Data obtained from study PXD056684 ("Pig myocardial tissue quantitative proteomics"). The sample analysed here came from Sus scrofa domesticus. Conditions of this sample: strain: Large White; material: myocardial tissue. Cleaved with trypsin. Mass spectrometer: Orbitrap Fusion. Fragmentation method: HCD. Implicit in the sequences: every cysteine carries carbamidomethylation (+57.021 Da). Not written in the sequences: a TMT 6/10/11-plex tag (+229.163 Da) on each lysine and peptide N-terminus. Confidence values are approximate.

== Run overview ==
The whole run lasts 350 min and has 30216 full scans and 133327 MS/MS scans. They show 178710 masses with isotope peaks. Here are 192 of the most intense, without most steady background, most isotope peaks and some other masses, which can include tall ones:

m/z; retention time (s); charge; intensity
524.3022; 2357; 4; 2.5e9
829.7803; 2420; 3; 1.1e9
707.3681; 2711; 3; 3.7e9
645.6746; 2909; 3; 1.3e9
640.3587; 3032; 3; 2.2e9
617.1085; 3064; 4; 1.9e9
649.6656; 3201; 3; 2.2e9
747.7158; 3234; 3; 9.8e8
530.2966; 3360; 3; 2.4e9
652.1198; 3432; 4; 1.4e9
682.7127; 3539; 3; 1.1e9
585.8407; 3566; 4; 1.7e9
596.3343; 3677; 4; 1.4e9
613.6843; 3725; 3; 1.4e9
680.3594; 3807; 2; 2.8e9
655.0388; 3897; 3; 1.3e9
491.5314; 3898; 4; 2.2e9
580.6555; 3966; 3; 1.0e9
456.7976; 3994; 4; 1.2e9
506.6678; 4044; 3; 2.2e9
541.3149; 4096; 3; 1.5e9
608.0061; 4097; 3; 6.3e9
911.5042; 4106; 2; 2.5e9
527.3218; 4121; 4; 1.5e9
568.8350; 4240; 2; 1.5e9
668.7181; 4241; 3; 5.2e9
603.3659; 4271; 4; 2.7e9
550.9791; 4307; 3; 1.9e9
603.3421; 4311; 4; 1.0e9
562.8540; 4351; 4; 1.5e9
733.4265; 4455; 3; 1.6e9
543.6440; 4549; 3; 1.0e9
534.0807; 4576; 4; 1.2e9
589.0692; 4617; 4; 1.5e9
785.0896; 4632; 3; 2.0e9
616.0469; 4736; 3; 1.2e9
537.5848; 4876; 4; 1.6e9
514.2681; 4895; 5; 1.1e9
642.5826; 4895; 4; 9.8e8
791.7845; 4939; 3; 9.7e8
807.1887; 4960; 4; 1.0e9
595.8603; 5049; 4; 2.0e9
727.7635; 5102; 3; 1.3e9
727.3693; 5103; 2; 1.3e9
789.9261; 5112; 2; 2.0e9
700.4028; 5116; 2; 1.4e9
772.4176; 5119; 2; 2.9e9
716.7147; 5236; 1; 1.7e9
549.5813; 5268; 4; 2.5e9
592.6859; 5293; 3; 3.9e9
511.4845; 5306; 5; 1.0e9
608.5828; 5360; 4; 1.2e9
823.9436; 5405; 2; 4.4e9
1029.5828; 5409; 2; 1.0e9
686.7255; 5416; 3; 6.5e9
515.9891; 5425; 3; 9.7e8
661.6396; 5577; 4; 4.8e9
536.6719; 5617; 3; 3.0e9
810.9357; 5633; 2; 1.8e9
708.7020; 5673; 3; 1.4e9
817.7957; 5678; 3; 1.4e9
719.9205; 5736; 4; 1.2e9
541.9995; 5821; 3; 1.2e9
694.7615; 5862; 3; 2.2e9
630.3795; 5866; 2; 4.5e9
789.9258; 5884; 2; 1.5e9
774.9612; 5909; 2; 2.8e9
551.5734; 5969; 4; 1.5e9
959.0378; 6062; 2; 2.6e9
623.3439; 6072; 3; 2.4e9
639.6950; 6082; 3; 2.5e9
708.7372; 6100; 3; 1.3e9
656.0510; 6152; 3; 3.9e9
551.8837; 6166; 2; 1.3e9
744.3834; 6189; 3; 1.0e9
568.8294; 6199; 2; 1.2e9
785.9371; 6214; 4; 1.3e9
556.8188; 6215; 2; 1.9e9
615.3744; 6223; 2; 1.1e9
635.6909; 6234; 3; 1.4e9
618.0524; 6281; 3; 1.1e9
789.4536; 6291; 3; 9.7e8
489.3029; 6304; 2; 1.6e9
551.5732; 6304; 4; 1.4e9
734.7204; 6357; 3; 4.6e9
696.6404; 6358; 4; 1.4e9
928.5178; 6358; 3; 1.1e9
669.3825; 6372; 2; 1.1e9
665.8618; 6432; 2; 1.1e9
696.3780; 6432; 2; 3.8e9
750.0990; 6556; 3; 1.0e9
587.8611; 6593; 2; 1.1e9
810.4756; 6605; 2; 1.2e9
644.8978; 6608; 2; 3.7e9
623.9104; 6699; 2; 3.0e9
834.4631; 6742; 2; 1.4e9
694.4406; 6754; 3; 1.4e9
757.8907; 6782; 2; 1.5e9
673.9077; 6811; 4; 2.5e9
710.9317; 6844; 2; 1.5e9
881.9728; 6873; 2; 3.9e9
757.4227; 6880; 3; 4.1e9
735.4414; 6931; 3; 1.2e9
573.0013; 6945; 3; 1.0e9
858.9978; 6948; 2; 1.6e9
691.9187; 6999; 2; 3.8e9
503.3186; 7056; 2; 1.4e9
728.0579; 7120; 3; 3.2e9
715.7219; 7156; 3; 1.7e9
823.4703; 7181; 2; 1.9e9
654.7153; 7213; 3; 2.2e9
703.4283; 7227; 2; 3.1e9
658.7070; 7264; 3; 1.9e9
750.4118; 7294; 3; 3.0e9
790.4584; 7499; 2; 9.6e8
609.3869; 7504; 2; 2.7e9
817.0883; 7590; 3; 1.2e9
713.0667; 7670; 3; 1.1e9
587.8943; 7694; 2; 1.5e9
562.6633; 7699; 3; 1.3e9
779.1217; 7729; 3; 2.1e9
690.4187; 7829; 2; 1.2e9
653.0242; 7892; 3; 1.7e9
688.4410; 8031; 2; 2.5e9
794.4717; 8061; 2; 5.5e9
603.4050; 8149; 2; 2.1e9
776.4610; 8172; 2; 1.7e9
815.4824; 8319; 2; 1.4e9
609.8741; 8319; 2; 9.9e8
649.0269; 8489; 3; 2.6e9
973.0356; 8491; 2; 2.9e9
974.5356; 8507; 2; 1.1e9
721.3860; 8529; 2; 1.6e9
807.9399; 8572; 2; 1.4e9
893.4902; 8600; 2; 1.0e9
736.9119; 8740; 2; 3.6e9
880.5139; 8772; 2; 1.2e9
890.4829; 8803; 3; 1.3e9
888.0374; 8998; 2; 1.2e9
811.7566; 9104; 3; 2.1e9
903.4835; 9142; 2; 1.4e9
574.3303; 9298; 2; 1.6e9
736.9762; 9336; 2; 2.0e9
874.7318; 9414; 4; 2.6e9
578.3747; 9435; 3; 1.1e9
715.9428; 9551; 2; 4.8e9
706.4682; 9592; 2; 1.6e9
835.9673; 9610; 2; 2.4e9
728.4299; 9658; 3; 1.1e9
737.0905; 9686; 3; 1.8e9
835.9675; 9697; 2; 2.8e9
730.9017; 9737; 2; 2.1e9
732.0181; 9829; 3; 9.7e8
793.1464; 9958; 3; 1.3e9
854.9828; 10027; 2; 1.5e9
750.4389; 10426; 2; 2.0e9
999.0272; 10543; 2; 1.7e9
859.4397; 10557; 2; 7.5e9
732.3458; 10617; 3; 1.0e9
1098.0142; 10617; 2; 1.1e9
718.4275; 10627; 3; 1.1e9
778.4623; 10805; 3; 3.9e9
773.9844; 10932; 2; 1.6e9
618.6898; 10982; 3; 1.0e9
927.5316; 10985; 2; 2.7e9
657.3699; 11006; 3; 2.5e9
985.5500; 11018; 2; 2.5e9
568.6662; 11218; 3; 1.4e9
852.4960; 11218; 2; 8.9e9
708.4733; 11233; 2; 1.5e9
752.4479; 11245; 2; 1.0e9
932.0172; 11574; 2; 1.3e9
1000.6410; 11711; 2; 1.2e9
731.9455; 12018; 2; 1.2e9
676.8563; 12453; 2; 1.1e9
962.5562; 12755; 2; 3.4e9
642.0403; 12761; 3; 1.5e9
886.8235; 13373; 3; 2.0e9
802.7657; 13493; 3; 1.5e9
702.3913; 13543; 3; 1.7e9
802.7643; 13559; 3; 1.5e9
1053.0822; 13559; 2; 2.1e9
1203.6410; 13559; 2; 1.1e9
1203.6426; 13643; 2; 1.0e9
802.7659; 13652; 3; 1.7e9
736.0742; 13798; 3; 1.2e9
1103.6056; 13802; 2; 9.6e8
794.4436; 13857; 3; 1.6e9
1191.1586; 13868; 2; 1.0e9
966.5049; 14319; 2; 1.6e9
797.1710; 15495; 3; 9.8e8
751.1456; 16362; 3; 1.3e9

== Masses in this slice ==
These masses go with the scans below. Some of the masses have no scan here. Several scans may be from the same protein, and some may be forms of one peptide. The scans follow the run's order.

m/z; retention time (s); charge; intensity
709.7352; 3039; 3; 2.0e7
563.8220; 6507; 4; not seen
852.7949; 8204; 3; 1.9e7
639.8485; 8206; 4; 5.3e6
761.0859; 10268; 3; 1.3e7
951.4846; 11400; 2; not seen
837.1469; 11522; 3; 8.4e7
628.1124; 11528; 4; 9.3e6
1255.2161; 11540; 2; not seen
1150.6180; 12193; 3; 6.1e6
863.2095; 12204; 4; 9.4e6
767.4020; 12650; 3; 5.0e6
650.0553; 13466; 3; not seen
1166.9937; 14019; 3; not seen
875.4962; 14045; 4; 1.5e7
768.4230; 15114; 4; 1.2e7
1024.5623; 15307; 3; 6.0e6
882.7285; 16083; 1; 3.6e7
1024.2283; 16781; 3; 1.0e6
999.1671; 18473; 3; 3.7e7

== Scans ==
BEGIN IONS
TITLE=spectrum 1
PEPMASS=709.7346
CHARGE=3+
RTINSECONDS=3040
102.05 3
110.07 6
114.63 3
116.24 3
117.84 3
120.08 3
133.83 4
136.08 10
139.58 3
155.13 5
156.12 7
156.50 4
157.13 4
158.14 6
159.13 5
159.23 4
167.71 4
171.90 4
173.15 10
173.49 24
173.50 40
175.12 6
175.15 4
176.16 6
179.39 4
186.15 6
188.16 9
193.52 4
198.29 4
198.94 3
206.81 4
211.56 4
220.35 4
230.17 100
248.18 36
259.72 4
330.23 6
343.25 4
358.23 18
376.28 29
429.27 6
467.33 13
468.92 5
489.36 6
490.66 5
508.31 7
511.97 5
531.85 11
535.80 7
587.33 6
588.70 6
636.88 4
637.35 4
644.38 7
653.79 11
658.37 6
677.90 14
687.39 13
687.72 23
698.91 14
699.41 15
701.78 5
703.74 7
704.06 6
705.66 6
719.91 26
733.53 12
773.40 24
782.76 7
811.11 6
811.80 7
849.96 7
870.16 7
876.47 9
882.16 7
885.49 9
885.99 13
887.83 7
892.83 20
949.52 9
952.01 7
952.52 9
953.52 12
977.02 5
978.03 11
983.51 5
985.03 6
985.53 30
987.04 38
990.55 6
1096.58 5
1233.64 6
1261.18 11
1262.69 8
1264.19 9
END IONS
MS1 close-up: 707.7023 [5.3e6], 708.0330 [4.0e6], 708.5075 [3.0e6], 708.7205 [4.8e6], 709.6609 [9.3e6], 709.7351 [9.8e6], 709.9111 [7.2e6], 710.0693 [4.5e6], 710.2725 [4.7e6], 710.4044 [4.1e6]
Peak labels:
whole tag	230.17
y1	376.28
b6	773.40
b1	358.23
y7++	677.90
y4++	467.33
y12++ iso1	885.99
y2	733.53
y5++	531.85
imm. Y	136.08
y12++	885.49
b12++	876.47
y11++	849.96
b5	658.37
b2	429.27
a1	330.23
precursor-NH3+++	704.06
b4	587.33
imm. E	102.05
Peptide call: QASAADYEETVKK
Confidence in the match: high, 99%
Other possibilities: -

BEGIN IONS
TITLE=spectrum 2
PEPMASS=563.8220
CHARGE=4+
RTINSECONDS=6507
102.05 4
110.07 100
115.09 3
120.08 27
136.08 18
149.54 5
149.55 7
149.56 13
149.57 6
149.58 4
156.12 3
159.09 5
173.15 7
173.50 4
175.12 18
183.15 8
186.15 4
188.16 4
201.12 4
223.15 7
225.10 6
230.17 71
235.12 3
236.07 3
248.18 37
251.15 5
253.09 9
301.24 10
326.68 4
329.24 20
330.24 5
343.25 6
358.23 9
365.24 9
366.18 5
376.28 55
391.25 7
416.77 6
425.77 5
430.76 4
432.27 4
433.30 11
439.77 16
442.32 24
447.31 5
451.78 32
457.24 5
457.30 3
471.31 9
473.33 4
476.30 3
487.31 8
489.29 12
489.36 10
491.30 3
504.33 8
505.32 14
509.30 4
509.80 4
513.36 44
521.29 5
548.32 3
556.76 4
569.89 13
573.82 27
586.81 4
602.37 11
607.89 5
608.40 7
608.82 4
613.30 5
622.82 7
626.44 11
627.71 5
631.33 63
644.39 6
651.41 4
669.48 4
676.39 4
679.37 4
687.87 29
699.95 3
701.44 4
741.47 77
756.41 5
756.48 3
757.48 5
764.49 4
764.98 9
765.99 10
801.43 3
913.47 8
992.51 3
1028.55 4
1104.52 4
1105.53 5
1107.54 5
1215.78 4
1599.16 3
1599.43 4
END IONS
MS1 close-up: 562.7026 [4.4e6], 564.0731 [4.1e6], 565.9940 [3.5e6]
Peak labels:
imm. H	110.07
b5	741.47
whole tag	230.17
y8++	631.33
y1	376.28
b3	513.36
y5++	451.78
y9++	687.87
y7++	573.82
b2	442.32
b1	329.24
b6++	439.77
y2	505.32
b4	626.44
a1	301.24
internal DH	253.09
y2-H2O	487.31
y8-NH3++	622.82
internal HL-CO	223.15
y3-NH3	644.39
internal DH-CO	225.10
y4-NH3	757.48
internal HL	251.15
internal IDH	366.18
y10++	756.41
imm. E	102.05
b6-H2O++	430.76
y6++ iso1	509.80
y6++	509.30
y9-NH3++	679.37
Peptide call: VLAIDHLN[Deamidated]EDQLREK
Confidence in the match: high, 99%
Other possibilities: -

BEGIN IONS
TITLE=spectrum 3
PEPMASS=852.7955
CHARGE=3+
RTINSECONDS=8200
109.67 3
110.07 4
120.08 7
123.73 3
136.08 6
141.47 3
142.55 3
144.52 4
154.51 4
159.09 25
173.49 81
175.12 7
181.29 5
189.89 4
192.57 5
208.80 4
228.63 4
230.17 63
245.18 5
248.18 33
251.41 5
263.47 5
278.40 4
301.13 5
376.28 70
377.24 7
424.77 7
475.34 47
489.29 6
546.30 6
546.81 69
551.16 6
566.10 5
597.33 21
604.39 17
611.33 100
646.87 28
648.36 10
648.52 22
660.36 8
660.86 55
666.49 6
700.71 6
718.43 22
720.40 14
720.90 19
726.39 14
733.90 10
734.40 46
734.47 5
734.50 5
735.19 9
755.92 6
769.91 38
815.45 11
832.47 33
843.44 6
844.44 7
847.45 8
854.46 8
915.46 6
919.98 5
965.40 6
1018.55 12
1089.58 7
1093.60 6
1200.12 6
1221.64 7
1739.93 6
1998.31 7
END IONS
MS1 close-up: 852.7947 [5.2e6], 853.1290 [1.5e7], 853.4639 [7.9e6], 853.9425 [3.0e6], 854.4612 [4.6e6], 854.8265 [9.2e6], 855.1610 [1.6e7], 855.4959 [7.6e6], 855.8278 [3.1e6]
Peak labels:
b6++	611.33
y1	376.28
b5++	546.81
whole tag	230.17
b7++	660.86
y2	475.34
b8++	734.40
b9++	769.91
y5	832.47
imm. W	159.09
y4	718.43
y3	604.39
y6	1018.55
y5-NH3	815.45
y7	1089.58
b1	377.24
imm. F	120.08
b3++	424.77
b4++	489.29
internal WN	301.13
b11++	919.98
b2	734.50
Peptide call: FKNEDEVFAWNNEVK
Confidence in the match: high, 99%
Other possibilities: -

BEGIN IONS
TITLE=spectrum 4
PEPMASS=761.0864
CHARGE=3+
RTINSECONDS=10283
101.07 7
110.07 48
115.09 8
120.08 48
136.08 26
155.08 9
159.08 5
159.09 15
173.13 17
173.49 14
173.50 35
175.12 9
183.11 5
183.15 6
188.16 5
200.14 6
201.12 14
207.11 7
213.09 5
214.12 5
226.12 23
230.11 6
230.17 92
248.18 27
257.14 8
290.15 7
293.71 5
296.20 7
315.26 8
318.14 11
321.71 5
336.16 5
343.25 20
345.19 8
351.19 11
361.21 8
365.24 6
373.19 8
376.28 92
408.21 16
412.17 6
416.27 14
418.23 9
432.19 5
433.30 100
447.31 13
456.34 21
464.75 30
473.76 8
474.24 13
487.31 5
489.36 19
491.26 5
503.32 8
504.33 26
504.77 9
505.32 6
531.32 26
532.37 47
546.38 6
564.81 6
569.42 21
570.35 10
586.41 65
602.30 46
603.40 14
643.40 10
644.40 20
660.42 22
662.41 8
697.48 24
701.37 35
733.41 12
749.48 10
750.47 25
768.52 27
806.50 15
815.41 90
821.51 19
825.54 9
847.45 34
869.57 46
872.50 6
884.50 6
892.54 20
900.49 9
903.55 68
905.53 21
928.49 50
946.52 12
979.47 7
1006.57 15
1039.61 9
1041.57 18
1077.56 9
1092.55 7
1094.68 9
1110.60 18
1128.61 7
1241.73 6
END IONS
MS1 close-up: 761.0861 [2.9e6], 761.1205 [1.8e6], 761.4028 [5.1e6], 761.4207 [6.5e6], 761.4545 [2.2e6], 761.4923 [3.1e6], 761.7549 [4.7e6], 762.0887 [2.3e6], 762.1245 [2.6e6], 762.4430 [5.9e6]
Peak labels:
y2	433.30
whole tag	230.17
y1	376.28
b5	815.41
b6	928.49
imm. F	120.08
y3	532.37
b3	602.30
b4	701.37
y4	660.42
y7	905.53
b8-H2O	1110.60
b7	1041.57
y8	1006.57
y2-NH3	416.27
b2	474.24
internal SFT-H2O	318.14
y4-NH3	643.40
a6	900.49
b1	345.19
b8	1128.61
imm. Q	101.07
internal SFT	336.16
Peptide call: DEQVNLLSFTGSTQVGK
Confidence in the match: high, 99%
Other possibilities: -
Probably mixed in: LLLQATPQFHPGYPLK [z=3] - b2 456.34, y2 489.36, b3 569.42, y3 586.41, b4 697.48, y4 749.48, b5 768.52, y5 806.50, b6 869.57, y6 903.55, b8 1094.68

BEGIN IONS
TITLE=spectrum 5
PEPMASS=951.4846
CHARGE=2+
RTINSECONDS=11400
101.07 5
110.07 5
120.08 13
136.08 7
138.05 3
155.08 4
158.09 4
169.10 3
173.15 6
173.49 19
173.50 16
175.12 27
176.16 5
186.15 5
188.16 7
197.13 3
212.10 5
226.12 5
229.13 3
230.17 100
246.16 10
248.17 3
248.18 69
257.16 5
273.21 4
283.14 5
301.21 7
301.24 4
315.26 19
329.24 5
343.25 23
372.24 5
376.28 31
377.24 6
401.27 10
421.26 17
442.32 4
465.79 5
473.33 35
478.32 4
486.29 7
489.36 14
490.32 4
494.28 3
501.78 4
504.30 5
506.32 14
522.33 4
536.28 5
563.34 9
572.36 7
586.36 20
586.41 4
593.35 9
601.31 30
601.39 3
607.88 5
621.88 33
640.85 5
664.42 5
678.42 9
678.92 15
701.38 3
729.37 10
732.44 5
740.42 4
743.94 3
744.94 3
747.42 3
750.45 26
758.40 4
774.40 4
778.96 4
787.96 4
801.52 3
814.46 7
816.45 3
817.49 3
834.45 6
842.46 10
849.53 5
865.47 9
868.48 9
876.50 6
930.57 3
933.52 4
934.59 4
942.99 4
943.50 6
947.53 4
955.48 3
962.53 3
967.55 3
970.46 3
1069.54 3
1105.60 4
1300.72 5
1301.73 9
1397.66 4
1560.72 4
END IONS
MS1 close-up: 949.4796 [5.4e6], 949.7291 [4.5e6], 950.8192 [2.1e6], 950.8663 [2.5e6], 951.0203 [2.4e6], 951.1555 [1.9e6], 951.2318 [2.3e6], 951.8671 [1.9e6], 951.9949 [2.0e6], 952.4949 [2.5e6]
Peak labels: no ion series assigned
Peptide call: unidentified
Some peaks fit a peptide that may have been co-isolated: LYGPSSVSFAEDFVR [z=2] - y1 175.12, y3 421.26, b2 506.32, y4 536.28, b3 563.34, b5 747.42, b6 834.45, y8 970.46, y9 1069.54, y13 1397.66

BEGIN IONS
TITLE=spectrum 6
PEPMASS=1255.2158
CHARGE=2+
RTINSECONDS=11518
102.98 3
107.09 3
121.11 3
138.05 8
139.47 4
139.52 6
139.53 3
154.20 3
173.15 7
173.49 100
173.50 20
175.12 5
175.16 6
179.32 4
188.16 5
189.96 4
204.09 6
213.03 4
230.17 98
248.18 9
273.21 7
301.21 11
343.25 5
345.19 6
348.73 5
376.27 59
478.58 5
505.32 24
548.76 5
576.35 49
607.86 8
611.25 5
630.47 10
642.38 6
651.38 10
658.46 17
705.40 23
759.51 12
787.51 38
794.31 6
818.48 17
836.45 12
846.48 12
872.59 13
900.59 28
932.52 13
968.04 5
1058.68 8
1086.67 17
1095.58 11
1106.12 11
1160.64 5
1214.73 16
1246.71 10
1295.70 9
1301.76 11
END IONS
Peak labels:
whole tag	230.17
y1	376.27
y3	576.35
b3	787.51
b4	900.59
y2	505.32
y4	705.40
b5	1086.67
b2	658.46
y5	818.48
b6	1214.73
a4	872.59
y6	932.52
b10++	846.48
a3	759.51
y7	1095.58
b1	301.21
b7	1301.76
b7++	651.38
a2	630.47
y9	1295.70
a5	1058.68
a1	273.21
b7-H2O++	642.38
Peptide call: AKELWQSIYNLEAEK
Confidence in the match: high, 99%
Other possibilities: -

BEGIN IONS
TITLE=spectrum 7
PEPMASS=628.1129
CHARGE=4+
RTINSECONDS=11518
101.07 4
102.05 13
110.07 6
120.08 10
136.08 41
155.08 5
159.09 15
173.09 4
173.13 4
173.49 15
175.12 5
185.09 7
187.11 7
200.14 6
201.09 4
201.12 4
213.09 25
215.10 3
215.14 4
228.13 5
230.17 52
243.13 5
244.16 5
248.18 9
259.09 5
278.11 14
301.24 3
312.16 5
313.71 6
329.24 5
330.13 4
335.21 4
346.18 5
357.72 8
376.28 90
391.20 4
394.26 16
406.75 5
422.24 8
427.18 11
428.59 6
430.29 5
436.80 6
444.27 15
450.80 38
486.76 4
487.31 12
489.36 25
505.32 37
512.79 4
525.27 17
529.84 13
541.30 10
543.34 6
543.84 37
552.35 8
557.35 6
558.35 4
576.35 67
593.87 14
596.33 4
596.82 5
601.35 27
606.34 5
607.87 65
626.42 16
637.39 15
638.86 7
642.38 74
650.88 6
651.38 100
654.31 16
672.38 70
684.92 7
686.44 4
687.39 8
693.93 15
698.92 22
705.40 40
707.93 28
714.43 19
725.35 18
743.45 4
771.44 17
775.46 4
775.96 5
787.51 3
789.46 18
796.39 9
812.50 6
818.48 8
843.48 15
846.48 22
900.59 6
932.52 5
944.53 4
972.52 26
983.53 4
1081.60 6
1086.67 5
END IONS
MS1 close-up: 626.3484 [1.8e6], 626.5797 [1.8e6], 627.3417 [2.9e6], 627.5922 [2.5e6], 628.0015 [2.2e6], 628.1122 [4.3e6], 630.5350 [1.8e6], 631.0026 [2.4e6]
Same neutral mass as scan 6, in a different charge state and at about the same time. Recurring here: that scan's b7++, b10++, y1, y2, y3, y4, y5 and y6.
Peak labels:
b7++	651.38
y1	376.28
b7-H2O++	642.38
y3	576.35
b6++	607.87
whole tag	230.17
imm. Y	136.08
y4	705.40
b4++	450.80
y2	505.32
b5++	543.84
b8++	707.93
b8-H2O++	698.92
b10++	846.48
b9++	789.46
b3++	394.26
imm. W	159.09
internal YN	278.11
imm. E	102.05
y2-H2O	487.31
y4-H2O	687.39
y5	818.48
b4	900.59
internal NL-CO	200.14
y2-H2O++	244.16
internal EL	243.13
y6	932.52
internal NL	228.13
b5	1086.67
internal EA-CO	173.09
internal EL-CO	215.14
y8-NH3++	596.33
internal SI-CO	173.13
internal IYN	391.20
internal SI	201.12
y3-H2O	558.35
internal EA	201.09
internal EAE	330.13
imm. Q	101.07
b3	787.51
Peptide call: AKELWQSIYNLEAEK
Confidence in the match: high, 99%
Other possibilities: -

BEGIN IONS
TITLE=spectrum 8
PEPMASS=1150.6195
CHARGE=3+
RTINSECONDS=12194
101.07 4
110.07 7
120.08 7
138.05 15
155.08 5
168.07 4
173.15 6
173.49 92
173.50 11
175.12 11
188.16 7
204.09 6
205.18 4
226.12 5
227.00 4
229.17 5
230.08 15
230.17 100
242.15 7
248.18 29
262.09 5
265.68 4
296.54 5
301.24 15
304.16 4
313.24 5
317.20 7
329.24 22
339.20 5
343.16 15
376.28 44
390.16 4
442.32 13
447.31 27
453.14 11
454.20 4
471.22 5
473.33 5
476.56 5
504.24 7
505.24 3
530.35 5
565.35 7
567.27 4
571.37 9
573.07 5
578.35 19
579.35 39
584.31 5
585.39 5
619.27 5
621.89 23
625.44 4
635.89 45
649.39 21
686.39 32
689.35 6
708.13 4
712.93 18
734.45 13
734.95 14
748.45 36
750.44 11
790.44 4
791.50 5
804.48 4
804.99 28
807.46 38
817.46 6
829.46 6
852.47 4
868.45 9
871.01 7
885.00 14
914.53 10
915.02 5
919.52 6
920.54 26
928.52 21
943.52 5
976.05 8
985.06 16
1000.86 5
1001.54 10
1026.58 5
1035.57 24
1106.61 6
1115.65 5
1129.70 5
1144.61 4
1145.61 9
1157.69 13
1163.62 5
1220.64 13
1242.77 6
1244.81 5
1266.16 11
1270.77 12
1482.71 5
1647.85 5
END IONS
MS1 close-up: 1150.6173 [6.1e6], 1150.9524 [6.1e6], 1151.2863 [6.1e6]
Peak labels:
whole tag	230.17
b7++	635.89
y1	376.28
b6++	579.35
y6	807.46
b10++	748.45
b4	686.39
b11++	804.99
y2	447.31
y7	920.54
y8	1035.57
b1	329.24
y4	649.39
b13++	928.52
y3	578.35
b9++	712.93
b14++	985.06
a1	301.24
internal DN	230.08
b12++	885.00
y11	1220.64
b6	1157.69
b2	442.32
b7	1270.77
y5	750.44
y10-H2O	1145.61
b3	571.37
b14-H2O++	976.05
internal GAI	242.15
b13-H2O++	919.52
y9	1106.61
a6	1129.70
internal PGA	226.12
internal NKL	585.39
internal TC	262.09
y10	1163.62
internal LPGA	339.20
b15-H2O++	1026.58
internal PG	155.08
precursor-H2O+++	1144.61
y6-NH3	790.44
Peptide call: VLEDNKLPGAICSLTCGGADIGTAMAK
Confidence in the match: high, 99%
Other possibilities: -

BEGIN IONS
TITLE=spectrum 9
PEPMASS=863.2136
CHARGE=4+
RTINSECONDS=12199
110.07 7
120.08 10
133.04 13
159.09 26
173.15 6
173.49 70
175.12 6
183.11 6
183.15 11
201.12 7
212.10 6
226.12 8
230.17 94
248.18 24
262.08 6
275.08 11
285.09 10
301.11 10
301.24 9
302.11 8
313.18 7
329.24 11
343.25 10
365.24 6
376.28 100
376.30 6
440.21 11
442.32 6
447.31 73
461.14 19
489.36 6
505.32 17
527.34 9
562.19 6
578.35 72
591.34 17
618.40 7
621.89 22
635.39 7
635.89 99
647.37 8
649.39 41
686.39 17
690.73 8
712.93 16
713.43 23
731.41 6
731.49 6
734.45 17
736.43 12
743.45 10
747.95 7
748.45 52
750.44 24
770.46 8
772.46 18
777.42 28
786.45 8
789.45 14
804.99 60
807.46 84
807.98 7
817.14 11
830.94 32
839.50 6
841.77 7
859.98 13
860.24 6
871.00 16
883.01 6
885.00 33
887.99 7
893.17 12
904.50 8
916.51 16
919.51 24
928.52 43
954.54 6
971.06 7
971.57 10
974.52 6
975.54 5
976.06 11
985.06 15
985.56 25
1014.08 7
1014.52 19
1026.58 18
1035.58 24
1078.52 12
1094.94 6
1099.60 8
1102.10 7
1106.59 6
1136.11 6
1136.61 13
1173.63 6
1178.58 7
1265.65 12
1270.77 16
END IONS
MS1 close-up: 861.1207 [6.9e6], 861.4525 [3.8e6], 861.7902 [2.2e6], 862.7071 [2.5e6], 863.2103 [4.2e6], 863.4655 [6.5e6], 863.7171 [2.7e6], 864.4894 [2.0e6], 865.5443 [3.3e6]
The same neutral mass as scan 8, in a different charge state and at about the same time. Shared peaks include scan 8's b14++, y1, y2, y3, y4, y5, y6 and y8.
Peak labels:
y1	376.28
b7++	635.89
whole tag	230.17
y6	807.46
y2	447.31
y3	578.35
b11++	804.99
b10++	748.45
b13++	928.52
y4	649.39
b12++	885.00
b14++ iso1	985.56
y8	1035.58
y5	750.44
b13-H2O++	919.51
b9++ iso1	713.43
b15-H2O++	1026.58
b4	686.39
b7	1270.77
b9++	712.93
b14++	985.06
y6-H2O	789.45
imm. C(cam)	133.04
b20++	1265.65
b14-H2O++	976.06
b1	329.24
internal CGG	275.08
internal GGAD	301.11
a1	301.24
internal PGA	226.12
internal SL	201.12
b2	442.32
internal SL-H2O	183.11
internal TC	262.08
Peptide call: VLEDNKLPGAICSLTCGGADIGTAMAK
Confidence in the match: high, 99%
Other possibilities: -

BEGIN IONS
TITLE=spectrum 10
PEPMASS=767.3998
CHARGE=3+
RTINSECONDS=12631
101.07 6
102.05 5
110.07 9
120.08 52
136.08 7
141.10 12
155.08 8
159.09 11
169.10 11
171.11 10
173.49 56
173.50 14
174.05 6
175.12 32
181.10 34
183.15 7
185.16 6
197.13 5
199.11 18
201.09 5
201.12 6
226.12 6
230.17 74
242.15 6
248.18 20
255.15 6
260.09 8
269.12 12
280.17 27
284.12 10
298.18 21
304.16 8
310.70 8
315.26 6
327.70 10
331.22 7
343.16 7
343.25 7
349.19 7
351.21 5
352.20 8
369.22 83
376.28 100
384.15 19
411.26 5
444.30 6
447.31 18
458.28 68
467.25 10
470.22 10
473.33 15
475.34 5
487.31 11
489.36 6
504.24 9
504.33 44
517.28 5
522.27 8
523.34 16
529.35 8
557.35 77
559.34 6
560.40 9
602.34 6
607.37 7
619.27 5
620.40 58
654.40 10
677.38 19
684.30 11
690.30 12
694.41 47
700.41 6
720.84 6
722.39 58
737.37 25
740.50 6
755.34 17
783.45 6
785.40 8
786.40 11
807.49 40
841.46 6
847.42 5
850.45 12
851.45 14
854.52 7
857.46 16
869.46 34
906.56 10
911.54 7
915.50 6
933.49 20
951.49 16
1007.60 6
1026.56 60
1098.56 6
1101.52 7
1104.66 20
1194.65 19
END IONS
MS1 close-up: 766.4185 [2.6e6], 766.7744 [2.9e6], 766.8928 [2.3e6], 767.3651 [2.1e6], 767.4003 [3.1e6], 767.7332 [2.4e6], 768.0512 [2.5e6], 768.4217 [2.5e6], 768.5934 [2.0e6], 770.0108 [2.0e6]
Peak labels:
y1	376.28
whole tag	230.17
y3	620.40
b4	722.39
imm. F	120.08
b5	869.46
internal PGND	384.15
y2	523.34
b5-H2O	851.45
internal PGN	269.12
y3++	310.70
b3	607.37
imm. Y	136.08
b1	331.22
b2	444.30
y13++	847.42
imm. E	102.05
Peptide call: TLYDFPGNDAEDLPFK
Confidence in the match: high, 99%
Other possibilities: -
Probably mixed in: YETNLTFVGCVGMLDPPR [z=3] - y1 175.12, y3 369.22, b2 522.27, b4 737.37, y7 785.40, b5 850.45, b6 951.49, b7 1098.56, y10 1101.52

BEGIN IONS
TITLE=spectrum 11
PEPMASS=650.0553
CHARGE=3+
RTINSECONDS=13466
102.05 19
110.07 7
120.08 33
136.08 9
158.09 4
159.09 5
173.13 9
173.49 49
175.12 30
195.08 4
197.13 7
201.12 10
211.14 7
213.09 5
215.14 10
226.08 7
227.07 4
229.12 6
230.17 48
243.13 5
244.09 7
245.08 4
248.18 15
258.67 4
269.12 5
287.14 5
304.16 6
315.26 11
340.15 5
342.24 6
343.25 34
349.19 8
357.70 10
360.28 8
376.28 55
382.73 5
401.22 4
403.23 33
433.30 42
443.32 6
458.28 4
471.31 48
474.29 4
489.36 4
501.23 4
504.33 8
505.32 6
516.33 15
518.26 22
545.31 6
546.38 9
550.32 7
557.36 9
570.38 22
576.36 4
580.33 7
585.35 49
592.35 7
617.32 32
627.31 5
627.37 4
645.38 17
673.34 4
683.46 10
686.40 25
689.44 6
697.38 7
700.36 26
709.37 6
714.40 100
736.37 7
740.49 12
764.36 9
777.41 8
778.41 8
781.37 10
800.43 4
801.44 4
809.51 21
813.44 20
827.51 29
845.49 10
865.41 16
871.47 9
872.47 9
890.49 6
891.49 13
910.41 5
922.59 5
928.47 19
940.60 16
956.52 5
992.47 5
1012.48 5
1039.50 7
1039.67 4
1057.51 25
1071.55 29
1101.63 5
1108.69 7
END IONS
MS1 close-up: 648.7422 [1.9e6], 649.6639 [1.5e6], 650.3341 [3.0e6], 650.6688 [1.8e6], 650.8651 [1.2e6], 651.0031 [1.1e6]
Peak labels:
y1	376.28
b2	471.31
whole tag	230.17
y2	433.30
b1	343.25
b6	827.51
b3	570.38
b6-H2O	809.51
imm. E	102.05
y4-CH4SO	645.38
b7	940.60
y3-CH4SO	516.33
b5	740.49
a1	315.26
y6-CH4SO	845.49
b4	683.46
y3	580.33
b9-H2O	1108.69
a2	443.32
y4	709.37
b7-H2O	922.59
b8	1039.67
Peptide call: IQVLGSLVSLEM[Oxidation]GK
Confidence in the match: high, 99%
Other possibilities: -
Probably mixed in: LQNEIEDLM[Oxidation]VDVER [z=3] - y1 175.12, y2 304.16, y3 403.23, y4 518.26, b3 585.35, y5 617.32, b4 714.40, y6 764.36, b6 956.52, y8 992.47, b7 1071.55

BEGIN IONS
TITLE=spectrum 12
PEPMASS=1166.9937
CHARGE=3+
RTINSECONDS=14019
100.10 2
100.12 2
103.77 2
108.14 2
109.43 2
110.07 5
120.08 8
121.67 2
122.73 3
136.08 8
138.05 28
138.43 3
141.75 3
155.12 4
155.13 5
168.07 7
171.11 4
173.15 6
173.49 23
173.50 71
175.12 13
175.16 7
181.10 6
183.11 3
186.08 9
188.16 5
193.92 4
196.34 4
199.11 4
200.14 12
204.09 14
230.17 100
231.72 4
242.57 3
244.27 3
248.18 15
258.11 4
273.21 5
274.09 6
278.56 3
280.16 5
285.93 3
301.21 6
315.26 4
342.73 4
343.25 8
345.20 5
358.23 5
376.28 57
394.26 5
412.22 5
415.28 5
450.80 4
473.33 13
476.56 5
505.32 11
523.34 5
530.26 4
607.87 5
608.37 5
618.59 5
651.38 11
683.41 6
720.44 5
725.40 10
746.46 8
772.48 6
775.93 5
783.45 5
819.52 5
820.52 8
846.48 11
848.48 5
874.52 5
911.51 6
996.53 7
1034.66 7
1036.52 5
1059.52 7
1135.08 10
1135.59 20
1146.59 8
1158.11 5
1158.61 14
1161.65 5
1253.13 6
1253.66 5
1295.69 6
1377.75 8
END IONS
Relative to scan 7, the neutral mass is about 989.54 Da heavier. The peaks in common include that scan's b3++, b4++, b6++, b7++, b10++, y1 and y2.
Peak labels:
whole tag	230.17
y1	376.28
b7++	651.38
b10++	846.48
y2	505.32
imm. Y	136.08
y4	746.46
imm. F	120.08
b1	301.21
y7++	683.41
b3++	394.26
b6++ iso1	608.37
b6++	607.87
a1	273.21
y9++	783.45
b4++	450.80
Peptide call: AKELWQSIYNLEAEKFDLQEK
Confidence in the match: high, 99%
Other possibilities: -

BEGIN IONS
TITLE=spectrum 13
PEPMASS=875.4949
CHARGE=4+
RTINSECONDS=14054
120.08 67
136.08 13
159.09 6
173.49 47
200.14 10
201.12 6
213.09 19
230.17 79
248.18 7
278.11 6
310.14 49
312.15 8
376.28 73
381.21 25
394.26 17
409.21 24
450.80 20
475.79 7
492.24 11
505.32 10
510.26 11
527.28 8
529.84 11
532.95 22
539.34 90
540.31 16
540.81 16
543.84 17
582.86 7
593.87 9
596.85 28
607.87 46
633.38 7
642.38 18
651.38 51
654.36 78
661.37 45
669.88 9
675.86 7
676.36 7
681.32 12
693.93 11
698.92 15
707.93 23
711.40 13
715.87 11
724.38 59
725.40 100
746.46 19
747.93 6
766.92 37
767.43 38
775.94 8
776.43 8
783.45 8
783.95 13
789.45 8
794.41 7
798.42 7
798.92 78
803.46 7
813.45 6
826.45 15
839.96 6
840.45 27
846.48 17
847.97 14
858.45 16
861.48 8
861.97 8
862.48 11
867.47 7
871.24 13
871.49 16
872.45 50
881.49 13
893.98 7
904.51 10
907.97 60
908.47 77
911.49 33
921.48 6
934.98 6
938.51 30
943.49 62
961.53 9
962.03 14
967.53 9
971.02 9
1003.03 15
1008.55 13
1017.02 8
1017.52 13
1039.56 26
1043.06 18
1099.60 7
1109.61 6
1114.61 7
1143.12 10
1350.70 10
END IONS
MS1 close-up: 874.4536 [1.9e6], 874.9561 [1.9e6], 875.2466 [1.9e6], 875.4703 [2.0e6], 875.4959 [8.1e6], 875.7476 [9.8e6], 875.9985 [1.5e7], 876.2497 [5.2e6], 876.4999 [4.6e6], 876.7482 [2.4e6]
Same neutral mass as scan 12, at another charge. The peaks in common include scan 12's b4++, b6++, b7++, b10++, y1, y2, y4 and y9++.
Peak labels:
whole tag	230.17
y1	376.28
imm. F	120.08
b7++	651.38
b6++	607.87
b8++	707.93
b4++	450.80
y4	746.46
y13++	1043.06
b7-H2O++	642.38
b5++	543.84
b3++	394.26
b10++	846.48
precursor-NH3++++ iso1	871.49
b8-H2O++	698.92
y12++ iso1	962.03
y10++	847.97
precursor-NH3++++	871.24
imm. Y	136.08
y9++ iso1	783.95
y6	1008.55
internal QSIY	492.24
y11++	904.51
y15++	1143.12
y2	505.32
y12++	961.53
y9++	783.45
b9++	789.45
y5	861.48
y3	633.38
y14++	1099.60
imm. W	159.09
y8++	747.93
Peptide call: AKELWQSIYNLEAEKFDLQEK
Confidence in the match: high, 99%
Other possibilities: -

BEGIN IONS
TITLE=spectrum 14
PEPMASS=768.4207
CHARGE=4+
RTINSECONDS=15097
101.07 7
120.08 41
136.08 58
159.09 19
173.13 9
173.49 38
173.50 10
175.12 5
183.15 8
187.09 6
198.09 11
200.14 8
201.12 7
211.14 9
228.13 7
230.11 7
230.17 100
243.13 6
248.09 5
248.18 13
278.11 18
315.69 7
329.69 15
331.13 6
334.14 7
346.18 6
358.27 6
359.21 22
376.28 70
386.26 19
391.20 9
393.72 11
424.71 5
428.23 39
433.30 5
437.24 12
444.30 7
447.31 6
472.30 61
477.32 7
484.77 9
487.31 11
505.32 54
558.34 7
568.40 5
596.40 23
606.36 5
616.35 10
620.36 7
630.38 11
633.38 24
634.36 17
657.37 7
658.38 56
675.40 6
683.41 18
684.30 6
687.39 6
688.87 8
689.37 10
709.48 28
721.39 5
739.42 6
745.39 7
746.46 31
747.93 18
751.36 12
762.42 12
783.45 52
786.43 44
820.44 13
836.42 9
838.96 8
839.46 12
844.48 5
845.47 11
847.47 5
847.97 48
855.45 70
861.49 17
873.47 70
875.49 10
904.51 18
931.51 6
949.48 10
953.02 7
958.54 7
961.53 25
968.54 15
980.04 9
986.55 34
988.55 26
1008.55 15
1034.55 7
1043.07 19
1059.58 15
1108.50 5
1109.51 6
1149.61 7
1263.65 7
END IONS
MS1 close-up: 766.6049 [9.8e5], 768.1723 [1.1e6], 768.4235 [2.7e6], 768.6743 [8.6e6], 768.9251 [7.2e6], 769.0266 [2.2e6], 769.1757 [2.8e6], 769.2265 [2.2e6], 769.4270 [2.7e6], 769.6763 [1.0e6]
Relative to scan 13, the neutral mass is about 428.30 Da lighter. Shared peaks include scan 13's y5, y6, y8++, y9++, y10++, y11++, y12++ and y13++.
Peak labels:
whole tag	230.17
y1	376.28
b5-H2O	855.45
b5	873.47
b2	472.30
imm. Y	136.08
b3	658.38
y2	505.32
y9++	783.45
y10++	847.97
b4	786.43
imm. F	120.08
internal LWQ	428.23
b6	986.55
y4	746.46
y12++	961.53
y3	633.38
b1	359.21
y13++	1043.07
imm. W	159.09
y7++	683.41
y11++	904.51
internal YN	278.11
y8++	747.93
y5	861.49
y6	1008.55
b6-H2O	968.54
y10-NH3++	839.46
y15+++	762.42
a5	845.47
a3	630.38
y2-H2O	487.31
y3-NH3	616.35
internal IYN	391.20
internal SI-CO	173.13
y10-H2O++	838.96
internal NL-CO	200.14
imm. Q	101.07
internal NL	228.13
y12-NH3++	953.02
y13-NH3++	1034.55
internal KFD	620.36
internal AEK	558.34
b8	1263.65
a2	444.30
internal SI	201.12
b7	1149.61
y1-H2O	358.27
y8-NH3++	739.42
internal LE	243.13
internal EAEK	687.39
Peptide call: ELWQSIYNLEAEKFDLQEK
Confidence in the match: high, 99%
Other possibilities: -

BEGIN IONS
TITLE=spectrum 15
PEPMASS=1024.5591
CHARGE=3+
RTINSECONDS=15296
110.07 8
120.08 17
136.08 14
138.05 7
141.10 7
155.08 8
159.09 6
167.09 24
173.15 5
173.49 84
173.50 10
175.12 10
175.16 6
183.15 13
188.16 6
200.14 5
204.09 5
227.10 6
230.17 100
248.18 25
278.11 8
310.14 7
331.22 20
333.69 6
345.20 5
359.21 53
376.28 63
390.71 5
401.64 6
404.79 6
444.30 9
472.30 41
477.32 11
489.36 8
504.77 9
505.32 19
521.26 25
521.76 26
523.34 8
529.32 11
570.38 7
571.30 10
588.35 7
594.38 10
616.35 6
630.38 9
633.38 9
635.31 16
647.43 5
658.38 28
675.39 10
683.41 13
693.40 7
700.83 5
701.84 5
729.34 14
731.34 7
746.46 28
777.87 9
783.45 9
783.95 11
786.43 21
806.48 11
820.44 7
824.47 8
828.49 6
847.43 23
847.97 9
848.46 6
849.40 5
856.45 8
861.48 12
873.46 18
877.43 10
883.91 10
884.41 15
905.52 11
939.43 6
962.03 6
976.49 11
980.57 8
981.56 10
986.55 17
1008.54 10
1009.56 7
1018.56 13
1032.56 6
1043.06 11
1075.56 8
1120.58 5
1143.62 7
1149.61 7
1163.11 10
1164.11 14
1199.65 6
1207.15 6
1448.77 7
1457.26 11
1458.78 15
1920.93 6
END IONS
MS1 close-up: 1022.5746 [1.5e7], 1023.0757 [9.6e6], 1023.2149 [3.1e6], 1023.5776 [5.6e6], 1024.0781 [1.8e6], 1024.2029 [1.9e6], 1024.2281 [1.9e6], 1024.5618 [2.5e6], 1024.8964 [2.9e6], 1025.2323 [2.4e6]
Peak labels:
whole tag	230.17
y1	376.28
b1	359.21
b2	472.30
b3	658.38
y4	746.46
b4	786.43
a1	331.22
y2	505.32
b5	873.46
b6	986.55
imm. F	120.08
imm. Y	136.08
y7++	683.41
precursor-NH3+++	1018.56
y5	861.48
y9++ iso1	783.95
y13++	1043.06
b15++	1163.11
y10++	847.97
y9++	783.45
a3	630.38
y3	633.38
a2	444.30
b7	1149.61
imm. W	159.09
y3-NH3	616.35
y16++	1207.15
Peptide call: ELWQSIYNLEAEKFDLQEK via the M+1 peak
Confidence in the match: fairly high, 85%
Other possibilities: -

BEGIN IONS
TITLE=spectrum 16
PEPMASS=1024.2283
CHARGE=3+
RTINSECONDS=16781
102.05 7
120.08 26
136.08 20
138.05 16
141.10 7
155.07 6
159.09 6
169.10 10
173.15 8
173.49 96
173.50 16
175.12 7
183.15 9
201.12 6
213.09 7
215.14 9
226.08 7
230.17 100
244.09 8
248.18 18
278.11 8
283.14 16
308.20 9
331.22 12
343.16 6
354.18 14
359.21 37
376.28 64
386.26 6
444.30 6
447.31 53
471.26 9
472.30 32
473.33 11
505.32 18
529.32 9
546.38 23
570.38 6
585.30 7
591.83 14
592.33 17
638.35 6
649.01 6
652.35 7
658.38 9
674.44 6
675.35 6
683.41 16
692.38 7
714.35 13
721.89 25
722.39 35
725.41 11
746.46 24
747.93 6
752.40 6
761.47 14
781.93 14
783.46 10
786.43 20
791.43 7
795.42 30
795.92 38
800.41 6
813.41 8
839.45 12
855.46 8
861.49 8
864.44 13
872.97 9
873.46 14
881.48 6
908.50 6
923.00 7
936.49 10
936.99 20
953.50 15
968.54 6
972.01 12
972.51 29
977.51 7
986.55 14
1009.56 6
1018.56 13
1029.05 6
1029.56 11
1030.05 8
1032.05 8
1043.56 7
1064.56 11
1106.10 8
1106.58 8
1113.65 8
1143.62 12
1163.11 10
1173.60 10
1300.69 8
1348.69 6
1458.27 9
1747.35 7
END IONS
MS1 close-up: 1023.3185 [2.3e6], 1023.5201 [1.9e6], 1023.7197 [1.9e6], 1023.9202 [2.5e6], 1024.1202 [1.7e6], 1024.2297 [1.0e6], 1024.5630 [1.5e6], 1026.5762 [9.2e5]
Same neutral mass as scan 14, in a different charge state, but 28 min later. Shared peaks include that scan's b6, y1, y2, y4, y5, y7++, y8++ and y9++.
Peak labels:
whole tag	230.17
y1	376.28
b1	359.21
b2	472.30
imm. F	120.08
y4	746.46
b4	786.43
imm. Y	136.08
y2	505.32
y7++	683.41
b6	986.55
b5	873.46
precursor-NH3+++	1018.56
y10-NH3++	839.45
a1	331.22
y9++	783.46
b15++	1163.11
b3	658.38
b5-H2O	855.46
y5	861.49
b13++	1032.05
imm. E	102.05
imm. W	159.09
a2	444.30
b6-H2O	968.54
y8++	747.93
Peptide call: ELWQSIYNLEAEKFDLQEK
Confidence in the match: high, 99%
Other possibilities: -

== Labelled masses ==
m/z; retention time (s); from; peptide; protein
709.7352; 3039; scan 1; QASAADYEETVKK; Alpha-aminoadipic semialdehyde dehydrogenase (A0A481AQ46)
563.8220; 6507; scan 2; VLAIDHLN[Deamidated]EDQLREK; Tnnt2
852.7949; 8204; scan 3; FKNEDEVFAWNNEVK; Alpha-aminoadipic semialdehyde dehydrogenase (A0A481AQ46)
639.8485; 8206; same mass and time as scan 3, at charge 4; FKNEDEVFAWNNEVK; Alpha-aminoadipic semialdehyde dehydrogenase (A0A481AQ46)
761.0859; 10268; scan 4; DEQVNLLSFTGSTQVGK; Alpha-aminoadipic semialdehyde dehydrogenase (A0A481AQ46)
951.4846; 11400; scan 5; no label; -
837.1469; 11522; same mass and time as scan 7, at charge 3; AKELWQSIYNLEAEK; Tnnt2
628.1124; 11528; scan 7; AKELWQSIYNLEAEK; Tnnt2
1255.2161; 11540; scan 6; AKELWQSIYNLEAEK; Tnnt2
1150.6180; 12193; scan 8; VLEDNKLPGAICSLTCGGADIGTAMAK; Alpha-aminoadipic semialdehyde dehydrogenase (A0A481AQ46)
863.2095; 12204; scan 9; VLEDNKLPGAICSLTCGGADIGTAMAK; Alpha-aminoadipic semialdehyde dehydrogenase (A0A481AQ46)
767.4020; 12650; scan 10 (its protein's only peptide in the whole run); TLYDFPGNDAEDLPFK; CRKL (rests on one peptide)
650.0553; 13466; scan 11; IQVLGSLVSLEM[Oxidation]GK; Alpha-aminoadipic semialdehyde dehydrogenase (A0A481AQ46)
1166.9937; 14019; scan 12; AKELWQSIYNLEAEKFDLQEK; Tnnt2
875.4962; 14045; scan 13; AKELWQSIYNLEAEKFDLQEK; Tnnt2
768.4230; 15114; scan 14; ELWQSIYNLEAEKFDLQEK; Tnnt2
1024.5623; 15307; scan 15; ELWQSIYNLEAEKFDLQEK via the M+1 peak; Tnnt2
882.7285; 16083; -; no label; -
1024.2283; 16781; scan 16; ELWQSIYNLEAEKFDLQEK; Tnnt2
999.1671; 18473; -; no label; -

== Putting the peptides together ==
- Scans 1, 3, 4, 8, 9 and 11: 5 peptides of Alpha-aminoadipic semialdehyde dehydrogenase (A0A481AQ46). These scans cover residues 100-112, 143-156, 255-298 and 456-470 of its 557 residues.
- Scans 2, 6, 7, 12, 13, 14, 15 and 16: 4 peptides of Troponin T, cardiac muscle (Tnnt2, H8WGD3). These scans cover residues 227-262 of its 297 residues.